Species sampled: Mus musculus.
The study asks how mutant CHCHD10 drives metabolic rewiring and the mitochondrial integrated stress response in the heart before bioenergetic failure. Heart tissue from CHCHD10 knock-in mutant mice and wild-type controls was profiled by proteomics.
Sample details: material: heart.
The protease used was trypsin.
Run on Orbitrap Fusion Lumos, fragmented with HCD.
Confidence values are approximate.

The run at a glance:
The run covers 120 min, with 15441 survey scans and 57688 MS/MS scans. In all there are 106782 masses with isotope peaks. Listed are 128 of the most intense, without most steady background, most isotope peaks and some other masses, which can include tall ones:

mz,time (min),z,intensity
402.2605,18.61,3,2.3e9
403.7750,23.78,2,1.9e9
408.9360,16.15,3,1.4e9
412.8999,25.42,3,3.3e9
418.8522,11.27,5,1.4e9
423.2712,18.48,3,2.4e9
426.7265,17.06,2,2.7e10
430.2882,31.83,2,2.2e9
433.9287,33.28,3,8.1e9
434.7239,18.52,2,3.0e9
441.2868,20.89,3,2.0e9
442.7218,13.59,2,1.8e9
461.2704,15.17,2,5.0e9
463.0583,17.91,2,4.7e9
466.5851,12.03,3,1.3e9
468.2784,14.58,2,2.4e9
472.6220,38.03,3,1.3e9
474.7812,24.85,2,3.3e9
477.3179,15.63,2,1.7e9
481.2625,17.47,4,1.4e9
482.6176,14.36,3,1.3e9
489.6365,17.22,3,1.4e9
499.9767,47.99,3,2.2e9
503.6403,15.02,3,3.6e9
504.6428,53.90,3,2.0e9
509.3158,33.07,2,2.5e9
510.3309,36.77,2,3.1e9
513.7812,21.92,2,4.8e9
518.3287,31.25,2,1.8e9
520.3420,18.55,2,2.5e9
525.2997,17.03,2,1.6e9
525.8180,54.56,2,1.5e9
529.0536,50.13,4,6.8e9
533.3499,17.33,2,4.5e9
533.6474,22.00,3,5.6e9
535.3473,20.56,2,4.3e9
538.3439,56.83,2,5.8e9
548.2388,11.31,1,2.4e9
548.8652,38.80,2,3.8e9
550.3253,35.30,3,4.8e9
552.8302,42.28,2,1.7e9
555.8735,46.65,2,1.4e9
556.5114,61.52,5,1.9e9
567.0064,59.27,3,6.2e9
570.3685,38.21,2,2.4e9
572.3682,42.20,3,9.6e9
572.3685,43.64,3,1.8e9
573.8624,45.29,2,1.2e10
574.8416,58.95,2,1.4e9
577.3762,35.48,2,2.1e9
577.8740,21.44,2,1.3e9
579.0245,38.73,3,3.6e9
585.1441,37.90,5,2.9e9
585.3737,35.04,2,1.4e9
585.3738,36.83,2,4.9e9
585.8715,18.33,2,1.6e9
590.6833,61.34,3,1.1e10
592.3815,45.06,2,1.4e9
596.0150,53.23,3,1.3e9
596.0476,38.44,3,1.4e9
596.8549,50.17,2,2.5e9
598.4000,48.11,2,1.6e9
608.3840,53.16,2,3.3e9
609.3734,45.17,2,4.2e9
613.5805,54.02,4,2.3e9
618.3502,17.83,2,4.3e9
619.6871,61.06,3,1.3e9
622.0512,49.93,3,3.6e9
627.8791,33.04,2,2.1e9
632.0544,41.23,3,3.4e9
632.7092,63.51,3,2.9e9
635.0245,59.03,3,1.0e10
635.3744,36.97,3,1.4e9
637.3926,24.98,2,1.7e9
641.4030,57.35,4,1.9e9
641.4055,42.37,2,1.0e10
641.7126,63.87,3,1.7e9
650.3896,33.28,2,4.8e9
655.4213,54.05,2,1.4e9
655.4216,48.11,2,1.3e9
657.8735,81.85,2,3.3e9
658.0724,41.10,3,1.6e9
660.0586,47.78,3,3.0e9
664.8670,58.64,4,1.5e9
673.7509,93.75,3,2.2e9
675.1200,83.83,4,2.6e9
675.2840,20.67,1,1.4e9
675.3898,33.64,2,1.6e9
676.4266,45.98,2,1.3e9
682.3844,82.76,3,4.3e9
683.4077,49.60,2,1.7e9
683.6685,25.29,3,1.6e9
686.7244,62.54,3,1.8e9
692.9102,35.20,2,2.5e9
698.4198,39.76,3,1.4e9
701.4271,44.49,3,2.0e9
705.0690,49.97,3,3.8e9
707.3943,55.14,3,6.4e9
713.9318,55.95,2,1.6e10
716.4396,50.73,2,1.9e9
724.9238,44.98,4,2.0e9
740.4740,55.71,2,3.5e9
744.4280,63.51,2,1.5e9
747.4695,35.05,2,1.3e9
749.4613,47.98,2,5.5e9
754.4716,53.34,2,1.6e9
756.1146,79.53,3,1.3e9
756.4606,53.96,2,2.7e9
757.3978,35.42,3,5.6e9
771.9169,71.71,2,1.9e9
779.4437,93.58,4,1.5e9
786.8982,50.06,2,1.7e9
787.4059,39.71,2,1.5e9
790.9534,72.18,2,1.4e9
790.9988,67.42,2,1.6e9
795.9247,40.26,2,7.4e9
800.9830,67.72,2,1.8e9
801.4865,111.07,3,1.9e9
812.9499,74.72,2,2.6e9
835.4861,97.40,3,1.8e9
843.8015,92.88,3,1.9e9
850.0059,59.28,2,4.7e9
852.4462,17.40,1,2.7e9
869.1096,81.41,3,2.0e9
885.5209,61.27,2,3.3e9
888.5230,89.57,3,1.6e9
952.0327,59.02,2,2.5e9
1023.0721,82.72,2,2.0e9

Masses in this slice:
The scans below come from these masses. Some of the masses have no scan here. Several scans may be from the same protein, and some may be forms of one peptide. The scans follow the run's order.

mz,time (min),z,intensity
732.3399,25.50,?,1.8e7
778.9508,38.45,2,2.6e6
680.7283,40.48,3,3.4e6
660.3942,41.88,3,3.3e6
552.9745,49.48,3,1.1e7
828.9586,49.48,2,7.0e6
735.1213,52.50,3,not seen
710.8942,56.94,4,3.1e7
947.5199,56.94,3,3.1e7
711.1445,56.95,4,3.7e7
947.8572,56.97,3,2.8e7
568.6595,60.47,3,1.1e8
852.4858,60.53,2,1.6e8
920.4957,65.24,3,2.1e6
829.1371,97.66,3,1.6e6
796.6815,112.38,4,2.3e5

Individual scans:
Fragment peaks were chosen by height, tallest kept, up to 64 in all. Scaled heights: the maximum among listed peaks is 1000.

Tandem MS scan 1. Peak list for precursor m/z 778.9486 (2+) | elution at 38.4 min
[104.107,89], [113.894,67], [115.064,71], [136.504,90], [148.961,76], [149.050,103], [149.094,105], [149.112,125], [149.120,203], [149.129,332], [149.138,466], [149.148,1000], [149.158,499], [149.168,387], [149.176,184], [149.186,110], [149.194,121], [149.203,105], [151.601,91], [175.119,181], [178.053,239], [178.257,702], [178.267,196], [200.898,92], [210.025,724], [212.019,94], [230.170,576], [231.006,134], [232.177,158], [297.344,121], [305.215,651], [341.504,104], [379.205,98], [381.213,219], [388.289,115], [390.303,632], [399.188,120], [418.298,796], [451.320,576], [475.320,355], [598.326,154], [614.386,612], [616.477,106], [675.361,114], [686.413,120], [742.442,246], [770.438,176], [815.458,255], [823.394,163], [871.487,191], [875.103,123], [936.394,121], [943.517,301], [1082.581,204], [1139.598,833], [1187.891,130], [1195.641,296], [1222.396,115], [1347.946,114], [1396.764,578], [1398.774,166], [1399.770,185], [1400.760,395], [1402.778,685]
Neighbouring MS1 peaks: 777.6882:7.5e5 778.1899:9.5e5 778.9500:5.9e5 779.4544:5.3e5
Peak annotations: {"intact tag": 305.22, "a1": 390.30, "b1": 418.30, "y1": 451.32, "b2": 475.32, "y2": 614.39, "b4": 686.41, "y3": 742.44, "prec-NH3^2": 770.44, "b5": 815.46, "y4": 871.49, "b6": 943.52, "y6": 1082.58, "y7": 1139.60}
Peptide call: (+304.21)-LGPNEQYK(+304.21) (prob. 0.99)

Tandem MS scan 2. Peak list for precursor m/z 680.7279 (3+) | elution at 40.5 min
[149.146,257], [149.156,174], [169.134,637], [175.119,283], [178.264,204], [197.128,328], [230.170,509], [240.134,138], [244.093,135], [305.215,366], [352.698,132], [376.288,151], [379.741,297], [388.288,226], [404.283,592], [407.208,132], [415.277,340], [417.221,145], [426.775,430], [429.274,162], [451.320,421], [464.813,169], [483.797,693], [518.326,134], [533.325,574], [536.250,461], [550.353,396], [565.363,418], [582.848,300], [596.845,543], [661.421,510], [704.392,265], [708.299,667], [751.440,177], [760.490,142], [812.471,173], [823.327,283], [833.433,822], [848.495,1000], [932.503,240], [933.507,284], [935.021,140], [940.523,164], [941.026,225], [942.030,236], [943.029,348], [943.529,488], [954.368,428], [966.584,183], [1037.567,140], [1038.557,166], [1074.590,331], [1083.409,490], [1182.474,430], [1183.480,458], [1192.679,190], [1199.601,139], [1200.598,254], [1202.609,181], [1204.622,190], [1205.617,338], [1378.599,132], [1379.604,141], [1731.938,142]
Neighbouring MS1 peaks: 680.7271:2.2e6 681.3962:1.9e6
Peak annotations: {"intact tag": 305.22, "b2^2": 426.78, "y1": 451.32, "b3^2": 483.80, "y2": 565.36, "b5^2": 596.85, "y3": 751.44, "y4": 848.50, "b3": 966.58, "y6": 1074.59, "b5": 1192.68}
Peptide call: (+304.21)-K(+304.21)N(+0.98)NPEPWNK(+304.21) (prob. 0.90); or (+304.21)-K(+304.21)NN(+0.98)PEPWNK(+304.21) (prob. 0.05)
The peaks do not settle the modification site.

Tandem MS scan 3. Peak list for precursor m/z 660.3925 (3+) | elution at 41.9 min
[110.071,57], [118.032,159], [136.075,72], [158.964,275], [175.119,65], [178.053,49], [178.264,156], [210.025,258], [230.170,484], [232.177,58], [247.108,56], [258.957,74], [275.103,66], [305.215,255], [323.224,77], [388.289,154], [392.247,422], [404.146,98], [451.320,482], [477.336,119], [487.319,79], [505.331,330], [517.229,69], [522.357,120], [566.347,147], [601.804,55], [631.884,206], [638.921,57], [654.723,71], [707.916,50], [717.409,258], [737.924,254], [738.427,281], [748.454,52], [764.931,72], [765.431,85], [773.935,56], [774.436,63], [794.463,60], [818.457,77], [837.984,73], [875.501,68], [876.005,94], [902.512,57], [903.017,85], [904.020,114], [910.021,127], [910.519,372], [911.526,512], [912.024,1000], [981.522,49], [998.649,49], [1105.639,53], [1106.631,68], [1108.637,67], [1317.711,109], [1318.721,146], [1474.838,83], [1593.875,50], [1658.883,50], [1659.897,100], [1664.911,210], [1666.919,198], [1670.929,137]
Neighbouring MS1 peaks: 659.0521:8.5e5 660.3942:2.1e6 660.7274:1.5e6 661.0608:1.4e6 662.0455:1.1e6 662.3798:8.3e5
Peak annotations: {"immonium Y": 136.08, "intact tag": 305.22, "b1": 392.25, "y1": 451.32, "a2": 477.34, "b2-H2O": 487.32, "b2": 505.33, "y2": 566.35, "y5^2": 631.88, "prec-NH3^3": 654.72, "b4": 717.41, "y7^2": 737.92, "y7^2 isotope": 738.43, "b8^2": 764.93, "b8^2 isotope": 765.43, "y8^2": 794.46, "b5": 818.46, "b6": 981.52, "y3": 998.65, "y7": 1474.84}
Peptide call: (+304.21)-SLPDTYK(+304.21)DK(+304.21) (prob. 0.99)

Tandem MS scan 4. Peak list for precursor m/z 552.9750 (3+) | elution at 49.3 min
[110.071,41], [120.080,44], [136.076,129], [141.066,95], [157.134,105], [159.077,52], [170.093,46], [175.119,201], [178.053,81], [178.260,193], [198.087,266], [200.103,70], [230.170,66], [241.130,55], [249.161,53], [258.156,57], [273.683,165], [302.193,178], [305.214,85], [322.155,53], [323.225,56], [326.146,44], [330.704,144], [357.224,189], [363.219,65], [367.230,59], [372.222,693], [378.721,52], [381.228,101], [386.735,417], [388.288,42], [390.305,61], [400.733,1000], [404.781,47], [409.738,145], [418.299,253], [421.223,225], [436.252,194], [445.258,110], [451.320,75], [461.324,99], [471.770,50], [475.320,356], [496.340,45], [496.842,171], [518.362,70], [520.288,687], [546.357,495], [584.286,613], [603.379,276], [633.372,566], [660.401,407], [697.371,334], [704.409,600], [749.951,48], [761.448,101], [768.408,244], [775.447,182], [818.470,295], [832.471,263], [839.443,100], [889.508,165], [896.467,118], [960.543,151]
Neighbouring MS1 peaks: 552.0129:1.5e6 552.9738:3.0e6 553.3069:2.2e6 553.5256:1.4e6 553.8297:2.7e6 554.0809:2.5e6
Peak annotations: {"immonium Y": 136.08, "y1": 175.12, "int GAA": 200.10, "y2-CH4SO": 258.16, "intact tag": 305.21, "y2": 322.16, "y3-CH4SO": 357.22, "a1": 390.31, "b1": 418.30, "y3": 421.22, "b2": 475.32, "a3": 518.36, "y4-CH4SO": 520.29, "b3": 546.36, "y4": 584.29, "b4": 603.38, "y5-CH4SO": 633.37, "b5": 660.40, "y5": 697.37, "y6-CH4SO": 704.41, "b6": 761.45, "y6": 768.41, "y7-CH4SO": 775.45, "b7": 818.47, "y8-CH4SO": 832.47, "y7": 839.44, "b8": 889.51, "y8": 896.47, "b9": 960.54}
Peptide call: (+304.21)-IGAGGTGAALYVM(+15.99)R (prob. 0.99)

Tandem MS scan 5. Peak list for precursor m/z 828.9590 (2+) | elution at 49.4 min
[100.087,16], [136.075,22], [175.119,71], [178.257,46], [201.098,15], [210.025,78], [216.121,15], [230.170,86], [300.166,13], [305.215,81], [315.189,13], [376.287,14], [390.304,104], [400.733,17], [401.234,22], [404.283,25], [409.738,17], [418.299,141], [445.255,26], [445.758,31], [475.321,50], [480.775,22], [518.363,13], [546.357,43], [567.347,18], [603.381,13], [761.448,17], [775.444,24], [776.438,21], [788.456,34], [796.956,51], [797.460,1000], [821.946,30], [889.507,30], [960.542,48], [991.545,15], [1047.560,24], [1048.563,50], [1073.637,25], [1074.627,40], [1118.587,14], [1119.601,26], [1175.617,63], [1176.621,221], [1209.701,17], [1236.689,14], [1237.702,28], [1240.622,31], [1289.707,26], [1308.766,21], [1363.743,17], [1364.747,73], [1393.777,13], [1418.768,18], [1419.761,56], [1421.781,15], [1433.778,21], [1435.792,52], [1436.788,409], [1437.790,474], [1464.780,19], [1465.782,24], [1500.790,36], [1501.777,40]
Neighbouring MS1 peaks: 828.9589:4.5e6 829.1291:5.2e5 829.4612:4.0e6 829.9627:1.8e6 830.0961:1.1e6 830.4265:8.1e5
Same neutral mass as scan 4, in a different charge state and at about the same time. Shared peaks include that scan's b1, b2, b3, b4, b6, b8, b9 and y1.
Peak annotations: {"immonium Y": 136.08, "y1": 175.12, "intact tag": 305.22, "a1": 390.30, "b1": 418.30, "b2": 475.32, "a3": 518.36, "b3": 546.36, "b4": 603.38, "b6": 761.45, "y7-CH4SO": 775.44, "prec-CH4SO^2": 796.96, "b8": 889.51, "b9": 960.54, "y11-CH4SO": 1047.56, "b10": 1073.64, "y13-CH4SO": 1175.62, "b11": 1236.69, "b13-H2O": 1464.78, "b13-H2O isotope": 1465.78}
Peptide call: (+304.21)-IGAGGTGAALYVM(+15.99)R (prob. 0.90)

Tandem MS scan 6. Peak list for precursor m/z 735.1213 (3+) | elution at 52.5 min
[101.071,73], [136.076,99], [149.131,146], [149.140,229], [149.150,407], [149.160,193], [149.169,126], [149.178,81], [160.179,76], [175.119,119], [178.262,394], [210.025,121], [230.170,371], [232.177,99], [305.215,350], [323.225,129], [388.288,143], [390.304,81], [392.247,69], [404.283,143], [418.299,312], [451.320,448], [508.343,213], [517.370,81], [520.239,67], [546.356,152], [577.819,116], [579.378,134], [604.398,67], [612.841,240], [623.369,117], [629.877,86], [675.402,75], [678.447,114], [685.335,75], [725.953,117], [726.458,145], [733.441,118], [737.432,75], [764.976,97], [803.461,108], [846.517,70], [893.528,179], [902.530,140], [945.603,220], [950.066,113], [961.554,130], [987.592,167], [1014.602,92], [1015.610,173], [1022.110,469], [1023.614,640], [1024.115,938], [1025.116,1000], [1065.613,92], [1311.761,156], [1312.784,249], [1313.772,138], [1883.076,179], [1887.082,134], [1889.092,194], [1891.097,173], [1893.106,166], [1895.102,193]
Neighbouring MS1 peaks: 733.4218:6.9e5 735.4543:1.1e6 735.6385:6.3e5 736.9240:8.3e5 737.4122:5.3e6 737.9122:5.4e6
Peak annotations: {"immonium Q": 101.07, "intact tag": 305.22, "a1": 390.30, "b1": 418.30, "y1": 451.32, "b2": 546.36, "y2": 579.38, "b8^2": 629.88, "b3": 675.40, "y3": 678.45, "y11^2": 764.98, "b4": 803.46, "y13^2": 893.53, "b5": 902.53, "y6": 945.60, "b6": 1015.61}
Peptide call: (+304.21)-LQEQVLSRPAVVQK(+304.21) (prob. 0.99)

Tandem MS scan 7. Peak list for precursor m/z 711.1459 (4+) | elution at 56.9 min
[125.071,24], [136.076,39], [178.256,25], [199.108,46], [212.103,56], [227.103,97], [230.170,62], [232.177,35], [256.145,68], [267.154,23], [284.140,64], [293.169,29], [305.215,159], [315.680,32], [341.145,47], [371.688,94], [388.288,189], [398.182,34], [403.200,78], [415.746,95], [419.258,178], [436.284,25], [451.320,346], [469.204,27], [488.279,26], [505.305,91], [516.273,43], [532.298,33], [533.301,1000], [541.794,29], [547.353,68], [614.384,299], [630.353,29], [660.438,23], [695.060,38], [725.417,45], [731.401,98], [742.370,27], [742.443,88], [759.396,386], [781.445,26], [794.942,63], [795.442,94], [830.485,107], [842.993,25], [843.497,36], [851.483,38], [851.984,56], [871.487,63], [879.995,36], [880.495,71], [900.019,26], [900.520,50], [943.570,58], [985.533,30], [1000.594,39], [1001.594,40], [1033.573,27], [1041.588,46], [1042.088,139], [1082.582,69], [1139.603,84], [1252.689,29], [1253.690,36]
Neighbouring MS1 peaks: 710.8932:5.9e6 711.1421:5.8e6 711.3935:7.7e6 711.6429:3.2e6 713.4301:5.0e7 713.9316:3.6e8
Peak annotations: {"immonium Y": 136.08, "int PE-CO": 199.11, "int NP": 212.10, "int PE": 227.10, "int PW-CO": 256.15, "int PW": 284.14, "intact tag": 305.22, "int NPE": 341.15, "int PWN": 398.18, "b1": 419.26, "y1": 451.32, "int PNEQ": 469.20, "a2": 505.31, "b2-NH3": 516.27, "b2": 533.30, "y6^2": 541.79, "int NK(+304.21)": 547.35, "y2": 614.38, "b3": 630.35, "int NK(+304.21)L": 660.44, "y3-NH3": 725.42, "a4": 731.40, "b4-NH3": 742.37, "y3": 742.44, "b4": 759.40, "b8^2": 794.94, "b8^2 isotope": 795.44, "int PWNK(+304.21)": 830.49, "y9^2": 842.99, "y9^2 isotope": 843.50, "b9^2": 851.48, "b9^2 isotope": 851.98, "y4": 871.49, "b10^2": 880.00, "b10^2 isotope": 880.50, "y10^2": 900.02, "y10^2 isotope": 900.52, "int PWNK(+304.21)L": 943.57, "y5": 985.53, "int PWNK(+304.21)LG": 1000.59, "int PWNK(+304.21)LG isotope": 1001.59, "y12^2": 1041.59, "y12^2 isotope": 1042.09, "y6": 1082.58, "y7": 1139.60, "y8": 1252.69, "y8 isotope": 1253.69}
Peptide call: (+304.21)-NNPEPWNK(+304.21)LGPNEQYK(+304.21) as its M+1 isotope (prob. 0.99)

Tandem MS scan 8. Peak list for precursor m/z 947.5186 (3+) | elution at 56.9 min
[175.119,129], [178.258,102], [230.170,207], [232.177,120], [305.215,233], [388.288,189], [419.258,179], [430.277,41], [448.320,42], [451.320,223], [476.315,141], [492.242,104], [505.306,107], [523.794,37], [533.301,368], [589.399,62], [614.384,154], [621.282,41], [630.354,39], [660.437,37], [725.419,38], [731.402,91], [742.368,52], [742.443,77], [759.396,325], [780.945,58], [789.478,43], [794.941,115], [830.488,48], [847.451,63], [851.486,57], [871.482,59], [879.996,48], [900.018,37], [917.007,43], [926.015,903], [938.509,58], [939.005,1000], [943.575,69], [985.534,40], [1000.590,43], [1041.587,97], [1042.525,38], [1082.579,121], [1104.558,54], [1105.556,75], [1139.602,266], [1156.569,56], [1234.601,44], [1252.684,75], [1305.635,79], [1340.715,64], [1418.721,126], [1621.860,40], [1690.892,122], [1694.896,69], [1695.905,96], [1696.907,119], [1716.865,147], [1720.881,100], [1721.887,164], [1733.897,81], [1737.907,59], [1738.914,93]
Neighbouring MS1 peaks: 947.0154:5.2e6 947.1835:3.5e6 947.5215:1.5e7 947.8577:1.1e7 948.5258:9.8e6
Compared with scan 1, this peptide measures about 1283.65 Da heavier. Recurring here: that scan's y1, y2, y3, y4, y6 and y7.
Peak annotations: {"intact tag": 305.22, "b1": 419.26, "y1": 451.32, "a2": 505.31, "b2": 533.30, "y2": 614.38, "b3": 630.35, "int NK(+304.21)L": 660.44, "y3-NH3": 725.42, "a4": 731.40, "b4-NH3": 742.37, "y3": 742.44, "b4": 759.40, "b8^2": 794.94, "int PWNK(+304.21)": 830.49, "b9^2": 851.49, "y4": 871.48, "b10^2": 880.00, "y10^2": 900.02, "int PWNK(+304.21)L": 943.58, "y5": 985.53, "int PWNK(+304.21)LG": 1000.59, "y12^2": 1041.59, "b6": 1042.53, "y6": 1082.58, "y7": 1139.60, "b7": 1156.57, "y8": 1252.68}
Peptide call: (+304.21)-NNPEPWNK(+304.21)LGPNEQYK(+304.21) (prob. 0.90)

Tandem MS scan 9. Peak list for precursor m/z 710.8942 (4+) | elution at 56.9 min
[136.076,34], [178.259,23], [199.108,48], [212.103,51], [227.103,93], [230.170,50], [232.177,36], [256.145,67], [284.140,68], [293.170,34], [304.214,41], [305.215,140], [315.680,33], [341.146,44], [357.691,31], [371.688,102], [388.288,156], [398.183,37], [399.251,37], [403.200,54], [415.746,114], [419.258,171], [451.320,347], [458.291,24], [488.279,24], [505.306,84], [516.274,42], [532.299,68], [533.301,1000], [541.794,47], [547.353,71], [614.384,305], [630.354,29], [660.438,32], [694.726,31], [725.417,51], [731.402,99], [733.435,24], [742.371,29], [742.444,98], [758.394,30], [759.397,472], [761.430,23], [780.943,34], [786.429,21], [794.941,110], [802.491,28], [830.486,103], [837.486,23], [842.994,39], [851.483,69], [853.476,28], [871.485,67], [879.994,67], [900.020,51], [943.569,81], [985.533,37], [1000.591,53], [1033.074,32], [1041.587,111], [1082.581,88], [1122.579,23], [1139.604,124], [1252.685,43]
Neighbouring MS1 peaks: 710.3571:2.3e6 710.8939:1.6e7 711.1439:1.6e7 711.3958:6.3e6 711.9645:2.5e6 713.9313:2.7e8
Same neutral mass as scan 8, at another charge and at about the same time. Recurring here: scan 8's y3, y4, y5, y6, y7, y8, y10^2 and y12^2.
Peak annotations: {"immonium Y": 136.08, "int PE-CO": 199.11, "int NP": 212.10, "int PE": 227.10, "int PW-CO": 256.15, "int PW": 284.14, "intact tag": 305.22, "int NPE": 341.15, "int PWN": 398.18, "b1": 419.26, "y1": 451.32, "a2": 505.31, "b2-NH3": 516.27, "b2": 533.30, "y6^2": 541.79, "int NK(+304.21)": 547.35, "y2": 614.38, "b3": 630.35, "int NK(+304.21)L": 660.44, "y12^3": 694.73, "y3-NH3": 725.42, "a4": 731.40, "int WNK(+304.21)": 733.44, "b4-NH3": 742.37, "y3": 742.44, "b4": 759.40, "b8-NH3^2": 786.43, "b8^2": 794.94, "int PWNK(+304.21)": 830.49, "y9^2": 842.99, "b9^2": 851.48, "y4-H2O": 853.48, "y4": 871.49, "b10^2": 879.99, "y10^2": 900.02, "int PWNK(+304.21)L": 943.57, "y5": 985.53, "int PWNK(+304.21)LG": 1000.59, "y12-NH3^2": 1033.07, "y12^2": 1041.59, "y6": 1082.58, "y7-NH3": 1122.58, "y7": 1139.60, "y8": 1252.69}
Peptide call: (+304.21)-NNPEPWNK(+304.21)LGPNEQYK(+304.21) (prob. 0.99)

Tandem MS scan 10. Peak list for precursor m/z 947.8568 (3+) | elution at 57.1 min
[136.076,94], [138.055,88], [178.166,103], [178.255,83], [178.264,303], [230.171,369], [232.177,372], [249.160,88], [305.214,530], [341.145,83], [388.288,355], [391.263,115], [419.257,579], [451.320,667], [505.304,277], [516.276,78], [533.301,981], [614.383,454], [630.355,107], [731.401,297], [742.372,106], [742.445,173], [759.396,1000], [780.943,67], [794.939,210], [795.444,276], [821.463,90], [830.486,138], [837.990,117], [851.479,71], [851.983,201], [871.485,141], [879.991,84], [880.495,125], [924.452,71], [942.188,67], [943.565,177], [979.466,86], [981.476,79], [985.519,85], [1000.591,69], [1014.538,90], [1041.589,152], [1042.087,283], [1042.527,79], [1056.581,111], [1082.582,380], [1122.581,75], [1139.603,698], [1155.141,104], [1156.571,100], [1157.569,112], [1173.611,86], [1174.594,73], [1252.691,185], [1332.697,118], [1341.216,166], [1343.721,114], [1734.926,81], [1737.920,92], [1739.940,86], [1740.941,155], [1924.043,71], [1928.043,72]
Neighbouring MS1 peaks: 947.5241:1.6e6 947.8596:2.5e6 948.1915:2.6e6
Peak annotations: {"immonium Y": 136.08, "intact tag": 305.21, "int NPE": 341.15, "a1": 391.26, "b1": 419.26, "y1": 451.32, "a2": 505.30, "b2-NH3": 516.28, "b2": 533.30, "y2": 614.38, "b3": 630.36, "a4": 731.40, "b4-NH3": 742.37, "y3": 742.45, "b4": 759.40, "b8^2": 794.94, "b8^2 isotope": 795.44, "int PWNK(+304.21)": 830.49, "b9^2": 851.48, "b9^2 isotope": 851.98, "y4": 871.49, "b10^2": 879.99, "b10^2 isotope": 880.50, "int PWNK(+304.21)L": 943.57, "y5": 985.52, "int PWNK(+304.21)LG": 1000.59, "a6": 1014.54, "y12^2": 1041.59, "y12^2 isotope": 1042.09, "b6": 1042.53, "int PEPWNK(+304.21)": 1056.58, "y6": 1082.58, "y7-NH3": 1122.58, "y7": 1139.60, "b7": 1156.57, "b7 isotope": 1157.57, "y8": 1252.69}
Peptide call: (+304.21)-NNPEPWNK(+304.21)LGPNEQYK(+304.21) as its M+1 isotope (prob. 0.99)

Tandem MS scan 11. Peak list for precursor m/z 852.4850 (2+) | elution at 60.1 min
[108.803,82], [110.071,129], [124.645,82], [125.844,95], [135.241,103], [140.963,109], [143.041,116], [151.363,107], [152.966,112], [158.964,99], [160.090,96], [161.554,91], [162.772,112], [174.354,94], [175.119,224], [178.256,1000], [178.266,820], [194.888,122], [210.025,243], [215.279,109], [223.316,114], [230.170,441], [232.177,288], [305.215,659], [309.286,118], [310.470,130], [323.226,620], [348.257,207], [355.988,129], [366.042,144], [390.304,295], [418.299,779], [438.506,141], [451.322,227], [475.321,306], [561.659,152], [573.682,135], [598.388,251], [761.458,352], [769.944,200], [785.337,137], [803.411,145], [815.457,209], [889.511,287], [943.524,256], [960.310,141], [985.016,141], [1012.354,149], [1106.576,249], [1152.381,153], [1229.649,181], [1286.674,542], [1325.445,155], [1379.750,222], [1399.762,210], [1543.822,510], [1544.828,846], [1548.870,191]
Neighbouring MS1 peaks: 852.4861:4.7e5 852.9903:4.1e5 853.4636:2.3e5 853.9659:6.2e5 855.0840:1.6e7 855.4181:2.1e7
Relative to scan 1, the neutral mass is about 147.07 Da heavier. Recurring here: that scan's b1, b2, b5 and b6. Moved by the same mass: scan 1's y1 to 598.39 (y2 here), y2 to 761.46 (y3 here), y3 to 889.51 (y4 here), y6 to 1229.65 (y7 here), y7 to 1286.67 (y8 here).
Peak annotations: {"intact tag": 305.22, "a1": 390.30, "b1": 418.30, "b2": 475.32, "y2": 598.39, "y3": 761.46, "b8^2": 769.94, "b5": 815.46, "y4": 889.51, "b6": 943.52, "b7": 1106.58, "y7": 1229.65, "y8": 1286.67}
Peptide call: (+304.21)-LGPNEQYK(+304.21)F (prob. 0.99)

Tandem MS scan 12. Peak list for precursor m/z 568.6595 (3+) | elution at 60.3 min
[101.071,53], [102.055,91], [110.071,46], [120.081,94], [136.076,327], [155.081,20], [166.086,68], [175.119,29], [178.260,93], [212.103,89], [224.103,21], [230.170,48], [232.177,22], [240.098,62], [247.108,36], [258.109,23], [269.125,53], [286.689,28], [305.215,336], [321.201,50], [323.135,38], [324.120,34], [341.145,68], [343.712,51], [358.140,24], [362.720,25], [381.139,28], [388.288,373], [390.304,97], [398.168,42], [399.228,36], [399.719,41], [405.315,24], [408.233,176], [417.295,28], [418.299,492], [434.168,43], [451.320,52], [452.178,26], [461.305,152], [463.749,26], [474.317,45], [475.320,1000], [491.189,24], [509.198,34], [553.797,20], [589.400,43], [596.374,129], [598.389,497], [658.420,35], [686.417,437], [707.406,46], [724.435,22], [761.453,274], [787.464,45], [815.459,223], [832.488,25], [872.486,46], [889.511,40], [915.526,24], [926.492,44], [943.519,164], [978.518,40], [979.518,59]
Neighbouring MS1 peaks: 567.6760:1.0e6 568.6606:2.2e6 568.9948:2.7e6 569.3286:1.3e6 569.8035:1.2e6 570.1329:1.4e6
Same neutral mass as scan 11, in a different charge state and at about the same time. Recurring here: that scan's b1, b2, b5, b6, y2, y3 and y4.
Peak annotations: {"immonium Q": 101.07, "immonium E": 102.06, "immonium F": 120.08, "immonium Y": 136.08, "int GP": 155.08, "y1": 166.09, "int PN": 212.10, "int EQ-H2O": 240.10, "int EQ": 258.11, "int GPN": 269.13, "intact tag": 305.22, "int PNE-H2O": 323.14, "int PNE": 341.15, "a1": 390.30, "int GPNE": 398.17, "b1": 418.30, "b2": 475.32, "int YK(+304.21)": 596.37, "y2": 598.39, "a4": 658.42, "b4": 686.42, "int QYK(+304.21)": 724.44, "y3": 761.45, "a5": 787.46, "b5": 815.46, "y4-NH3": 872.49, "y4": 889.51, "a6": 915.53, "b6-NH3": 926.49, "b6": 943.52}
Peptide call: (+304.21)-LGPNEQYK(+304.21)F (prob. 0.99)

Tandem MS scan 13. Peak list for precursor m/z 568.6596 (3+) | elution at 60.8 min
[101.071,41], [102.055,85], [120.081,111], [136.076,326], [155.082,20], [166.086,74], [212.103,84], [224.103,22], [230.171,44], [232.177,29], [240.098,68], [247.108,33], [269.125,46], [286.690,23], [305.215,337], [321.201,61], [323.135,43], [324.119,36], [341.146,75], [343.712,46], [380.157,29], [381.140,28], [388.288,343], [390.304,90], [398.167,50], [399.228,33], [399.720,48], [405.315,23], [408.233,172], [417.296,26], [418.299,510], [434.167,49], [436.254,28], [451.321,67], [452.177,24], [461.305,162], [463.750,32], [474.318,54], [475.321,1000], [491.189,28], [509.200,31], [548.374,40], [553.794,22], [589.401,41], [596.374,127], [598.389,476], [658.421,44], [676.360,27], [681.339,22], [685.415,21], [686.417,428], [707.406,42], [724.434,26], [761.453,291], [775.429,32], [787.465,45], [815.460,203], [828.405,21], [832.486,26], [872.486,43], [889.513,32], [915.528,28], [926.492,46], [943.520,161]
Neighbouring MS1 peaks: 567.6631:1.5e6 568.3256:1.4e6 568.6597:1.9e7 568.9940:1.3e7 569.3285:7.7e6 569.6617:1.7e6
Same precursor as scan 12. Recurring here: scan 12's b2, b4, b5, b6, y1, y2, y3 and y4.
Peak annotations: {"immonium Q": 101.07, "immonium E": 102.06, "immonium F": 120.08, "immonium Y": 136.08, "int GP": 155.08, "y1": 166.09, "int PN": 212.10, "int GPN": 269.13, "intact tag": 305.22, "int PNE-H2O": 323.14, "int PNE": 341.15, "a1": 390.30, "int GPNE": 398.17, "b1": 418.30, "b2": 475.32, "int YK(+304.21)": 596.37, "y2": 598.39, "a4": 658.42, "b4": 686.42, "int QYK(+304.21)": 724.43, "y3": 761.45, "a5": 787.47, "b5": 815.46, "y4-NH3": 872.49, "y4": 889.51, "a6": 915.53, "b6-NH3": 926.49, "b6": 943.52}
Peptide call: (+304.21)-LGPNEQYK(+304.21)F (prob. 0.99)

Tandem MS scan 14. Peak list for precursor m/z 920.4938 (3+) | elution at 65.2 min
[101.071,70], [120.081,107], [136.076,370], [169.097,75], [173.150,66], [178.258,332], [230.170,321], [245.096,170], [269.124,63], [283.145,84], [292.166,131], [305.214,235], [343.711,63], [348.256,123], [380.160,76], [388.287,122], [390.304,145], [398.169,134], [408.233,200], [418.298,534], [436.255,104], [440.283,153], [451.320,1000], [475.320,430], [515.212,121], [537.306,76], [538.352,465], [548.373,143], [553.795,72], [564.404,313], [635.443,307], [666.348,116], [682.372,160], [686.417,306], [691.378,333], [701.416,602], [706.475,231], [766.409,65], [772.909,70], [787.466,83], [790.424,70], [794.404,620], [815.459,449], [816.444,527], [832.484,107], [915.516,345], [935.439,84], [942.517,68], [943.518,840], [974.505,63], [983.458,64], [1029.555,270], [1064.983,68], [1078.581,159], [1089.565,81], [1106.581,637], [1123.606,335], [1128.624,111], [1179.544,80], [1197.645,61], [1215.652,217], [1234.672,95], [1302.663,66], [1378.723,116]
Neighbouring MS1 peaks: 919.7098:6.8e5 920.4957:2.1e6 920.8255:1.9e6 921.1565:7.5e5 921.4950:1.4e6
Peak annotations: {"immonium Q": 101.07, "immonium F": 120.08, "immonium Y": 136.08, "int GPN": 269.12, "intact tag": 305.21, "int FYS-H2O": 380.16, "int FYS": 398.17, "y1": 451.32, "y2": 538.35, "b9-H2O^2": 682.37, "b9^2": 691.38, "y3": 701.42, "b10^2": 772.91, "y4": 816.44, "y5": 915.52, "y6": 1029.56, "y7": 1128.62, "y8-H2O": 1197.65, "y8": 1215.65, "b8": 1234.67, "y9": 1378.72}
Peptide call: LGPNEQYK(+304.21)FYSVNVDYSK(+304.21) (prob. 0.99)

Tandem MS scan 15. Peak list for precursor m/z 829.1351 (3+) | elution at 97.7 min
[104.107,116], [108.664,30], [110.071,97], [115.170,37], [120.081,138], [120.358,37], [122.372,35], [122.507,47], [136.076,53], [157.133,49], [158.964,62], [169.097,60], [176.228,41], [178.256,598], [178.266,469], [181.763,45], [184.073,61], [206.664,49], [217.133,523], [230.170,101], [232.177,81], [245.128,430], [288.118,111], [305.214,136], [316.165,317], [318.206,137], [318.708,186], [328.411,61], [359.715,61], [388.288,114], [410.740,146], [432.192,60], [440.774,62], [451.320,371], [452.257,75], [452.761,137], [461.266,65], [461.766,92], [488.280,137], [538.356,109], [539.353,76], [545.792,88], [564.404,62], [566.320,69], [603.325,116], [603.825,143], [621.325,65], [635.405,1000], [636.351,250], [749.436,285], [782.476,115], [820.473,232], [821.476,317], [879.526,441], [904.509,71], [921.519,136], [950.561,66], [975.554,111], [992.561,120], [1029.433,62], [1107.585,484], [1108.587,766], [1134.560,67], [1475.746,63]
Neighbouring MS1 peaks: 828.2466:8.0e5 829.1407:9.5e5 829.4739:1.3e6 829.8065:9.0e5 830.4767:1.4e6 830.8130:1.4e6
Peak annotations: {"immonium F": 120.08, "int TAD": 288.12, "intact tag": 305.21, "int PFA": 316.17, "y3^2": 318.21, "y1": 451.32, "y2": 538.36, "y3": 635.41, "b3": 636.35, "b4": 749.44, "y4": 782.48, "b5": 820.47, "y5": 879.53, "b6": 921.52, "y6": 950.56, "b7": 992.56, "b8": 1107.59}
Peptide call: (+304.21)-TTELATADPFALAPFPSK(+304.21) (prob. 0.99)

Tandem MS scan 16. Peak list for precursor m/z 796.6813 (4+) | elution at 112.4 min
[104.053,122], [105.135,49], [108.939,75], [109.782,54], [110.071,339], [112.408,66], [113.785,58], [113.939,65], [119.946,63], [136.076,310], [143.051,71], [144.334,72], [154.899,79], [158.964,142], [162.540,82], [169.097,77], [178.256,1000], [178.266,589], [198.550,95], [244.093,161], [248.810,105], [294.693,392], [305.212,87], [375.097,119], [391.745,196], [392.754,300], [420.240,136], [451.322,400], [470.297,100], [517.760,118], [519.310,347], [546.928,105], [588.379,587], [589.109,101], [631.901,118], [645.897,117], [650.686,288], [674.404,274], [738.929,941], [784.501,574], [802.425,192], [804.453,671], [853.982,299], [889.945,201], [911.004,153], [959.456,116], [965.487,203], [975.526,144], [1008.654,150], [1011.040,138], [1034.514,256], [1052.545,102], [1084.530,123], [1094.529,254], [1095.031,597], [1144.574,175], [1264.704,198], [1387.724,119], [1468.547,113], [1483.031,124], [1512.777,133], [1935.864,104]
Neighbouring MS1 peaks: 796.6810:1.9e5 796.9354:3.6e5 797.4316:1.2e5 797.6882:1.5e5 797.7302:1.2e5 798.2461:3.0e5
Peak annotations: {"immonium H": 110.07, "immonium Y": 136.08, "y2^2": 294.69, "intact tag": 305.21, "y4^2": 392.75, "b1": 420.24, "y1": 451.32, "b2": 519.31, "y2": 588.38, "y4": 784.50, "b5": 802.43, "b13^2": 889.95, "b6": 965.49, "b7-H2O": 1034.51, "b16^2": 1094.53, "b16^2 isotope": 1095.03, "b11": 1512.78}
Peptide call: (+304.21)-DVPEGYSLYLAHEFFDVLPVHK(+304.21) (prob. 0.90)

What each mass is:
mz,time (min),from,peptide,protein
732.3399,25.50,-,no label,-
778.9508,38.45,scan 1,(+304.21)-LGPNEQYK(+304.21),Ndufa4
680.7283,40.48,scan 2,(+304.21)-K(+304.21)N(+0.98)NPEPWNK(+304.21) (site uncertain),Ndufa4
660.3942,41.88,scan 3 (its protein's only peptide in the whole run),(+304.21)-SLPDTYK(+304.21)DK(+304.21),Ash2l (rests on one peptide)
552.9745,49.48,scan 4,(+304.21)-IGAGGTGAALYVM(+15.99)R,Ndufa4
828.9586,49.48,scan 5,(+304.21)-IGAGGTGAALYVM(+15.99)R,Ndufa4
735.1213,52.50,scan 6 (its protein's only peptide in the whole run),(+304.21)-LQEQVLSRPAVVQK(+304.21),Mrpl28 (rests on one peptide)
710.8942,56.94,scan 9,(+304.21)-NNPEPWNK(+304.21)LGPNEQYK(+304.21),Ndufa4
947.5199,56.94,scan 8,(+304.21)-NNPEPWNK(+304.21)LGPNEQYK(+304.21),Ndufa4
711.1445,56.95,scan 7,(+304.21)-NNPEPWNK(+304.21)LGPNEQYK(+304.21) as its M+1 isotope,Ndufa4
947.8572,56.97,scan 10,(+304.21)-NNPEPWNK(+304.21)LGPNEQYK(+304.21) as its M+1 isotope,Ndufa4
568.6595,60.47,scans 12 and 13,(+304.21)-LGPNEQYK(+304.21)F,Ndufa4
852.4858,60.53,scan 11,(+304.21)-LGPNEQYK(+304.21)F,Ndufa4
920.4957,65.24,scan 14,LGPNEQYK(+304.21)FYSVNVDYSK(+304.21),Ndufa4
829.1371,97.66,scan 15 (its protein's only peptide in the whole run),(+304.21)-TTELATADPFALAPFPSK(+304.21),Aak1 (rests on one peptide)
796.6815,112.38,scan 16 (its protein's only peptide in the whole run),(+304.21)-DVPEGYSLYLAHEFFDVLPVHK(+304.21),Ndufaf7 (rests on one peptide)

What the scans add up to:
- Scans 1, 2, 4, 5, 7, 8, 9, 10, 11, 12, 13 and 14: 6 peptides of Cytochrome c oxidase subunit NDUFA4 (Ndufa4, Q62425). These scans cover residues 22-35 and 48-74 of its 82 residues.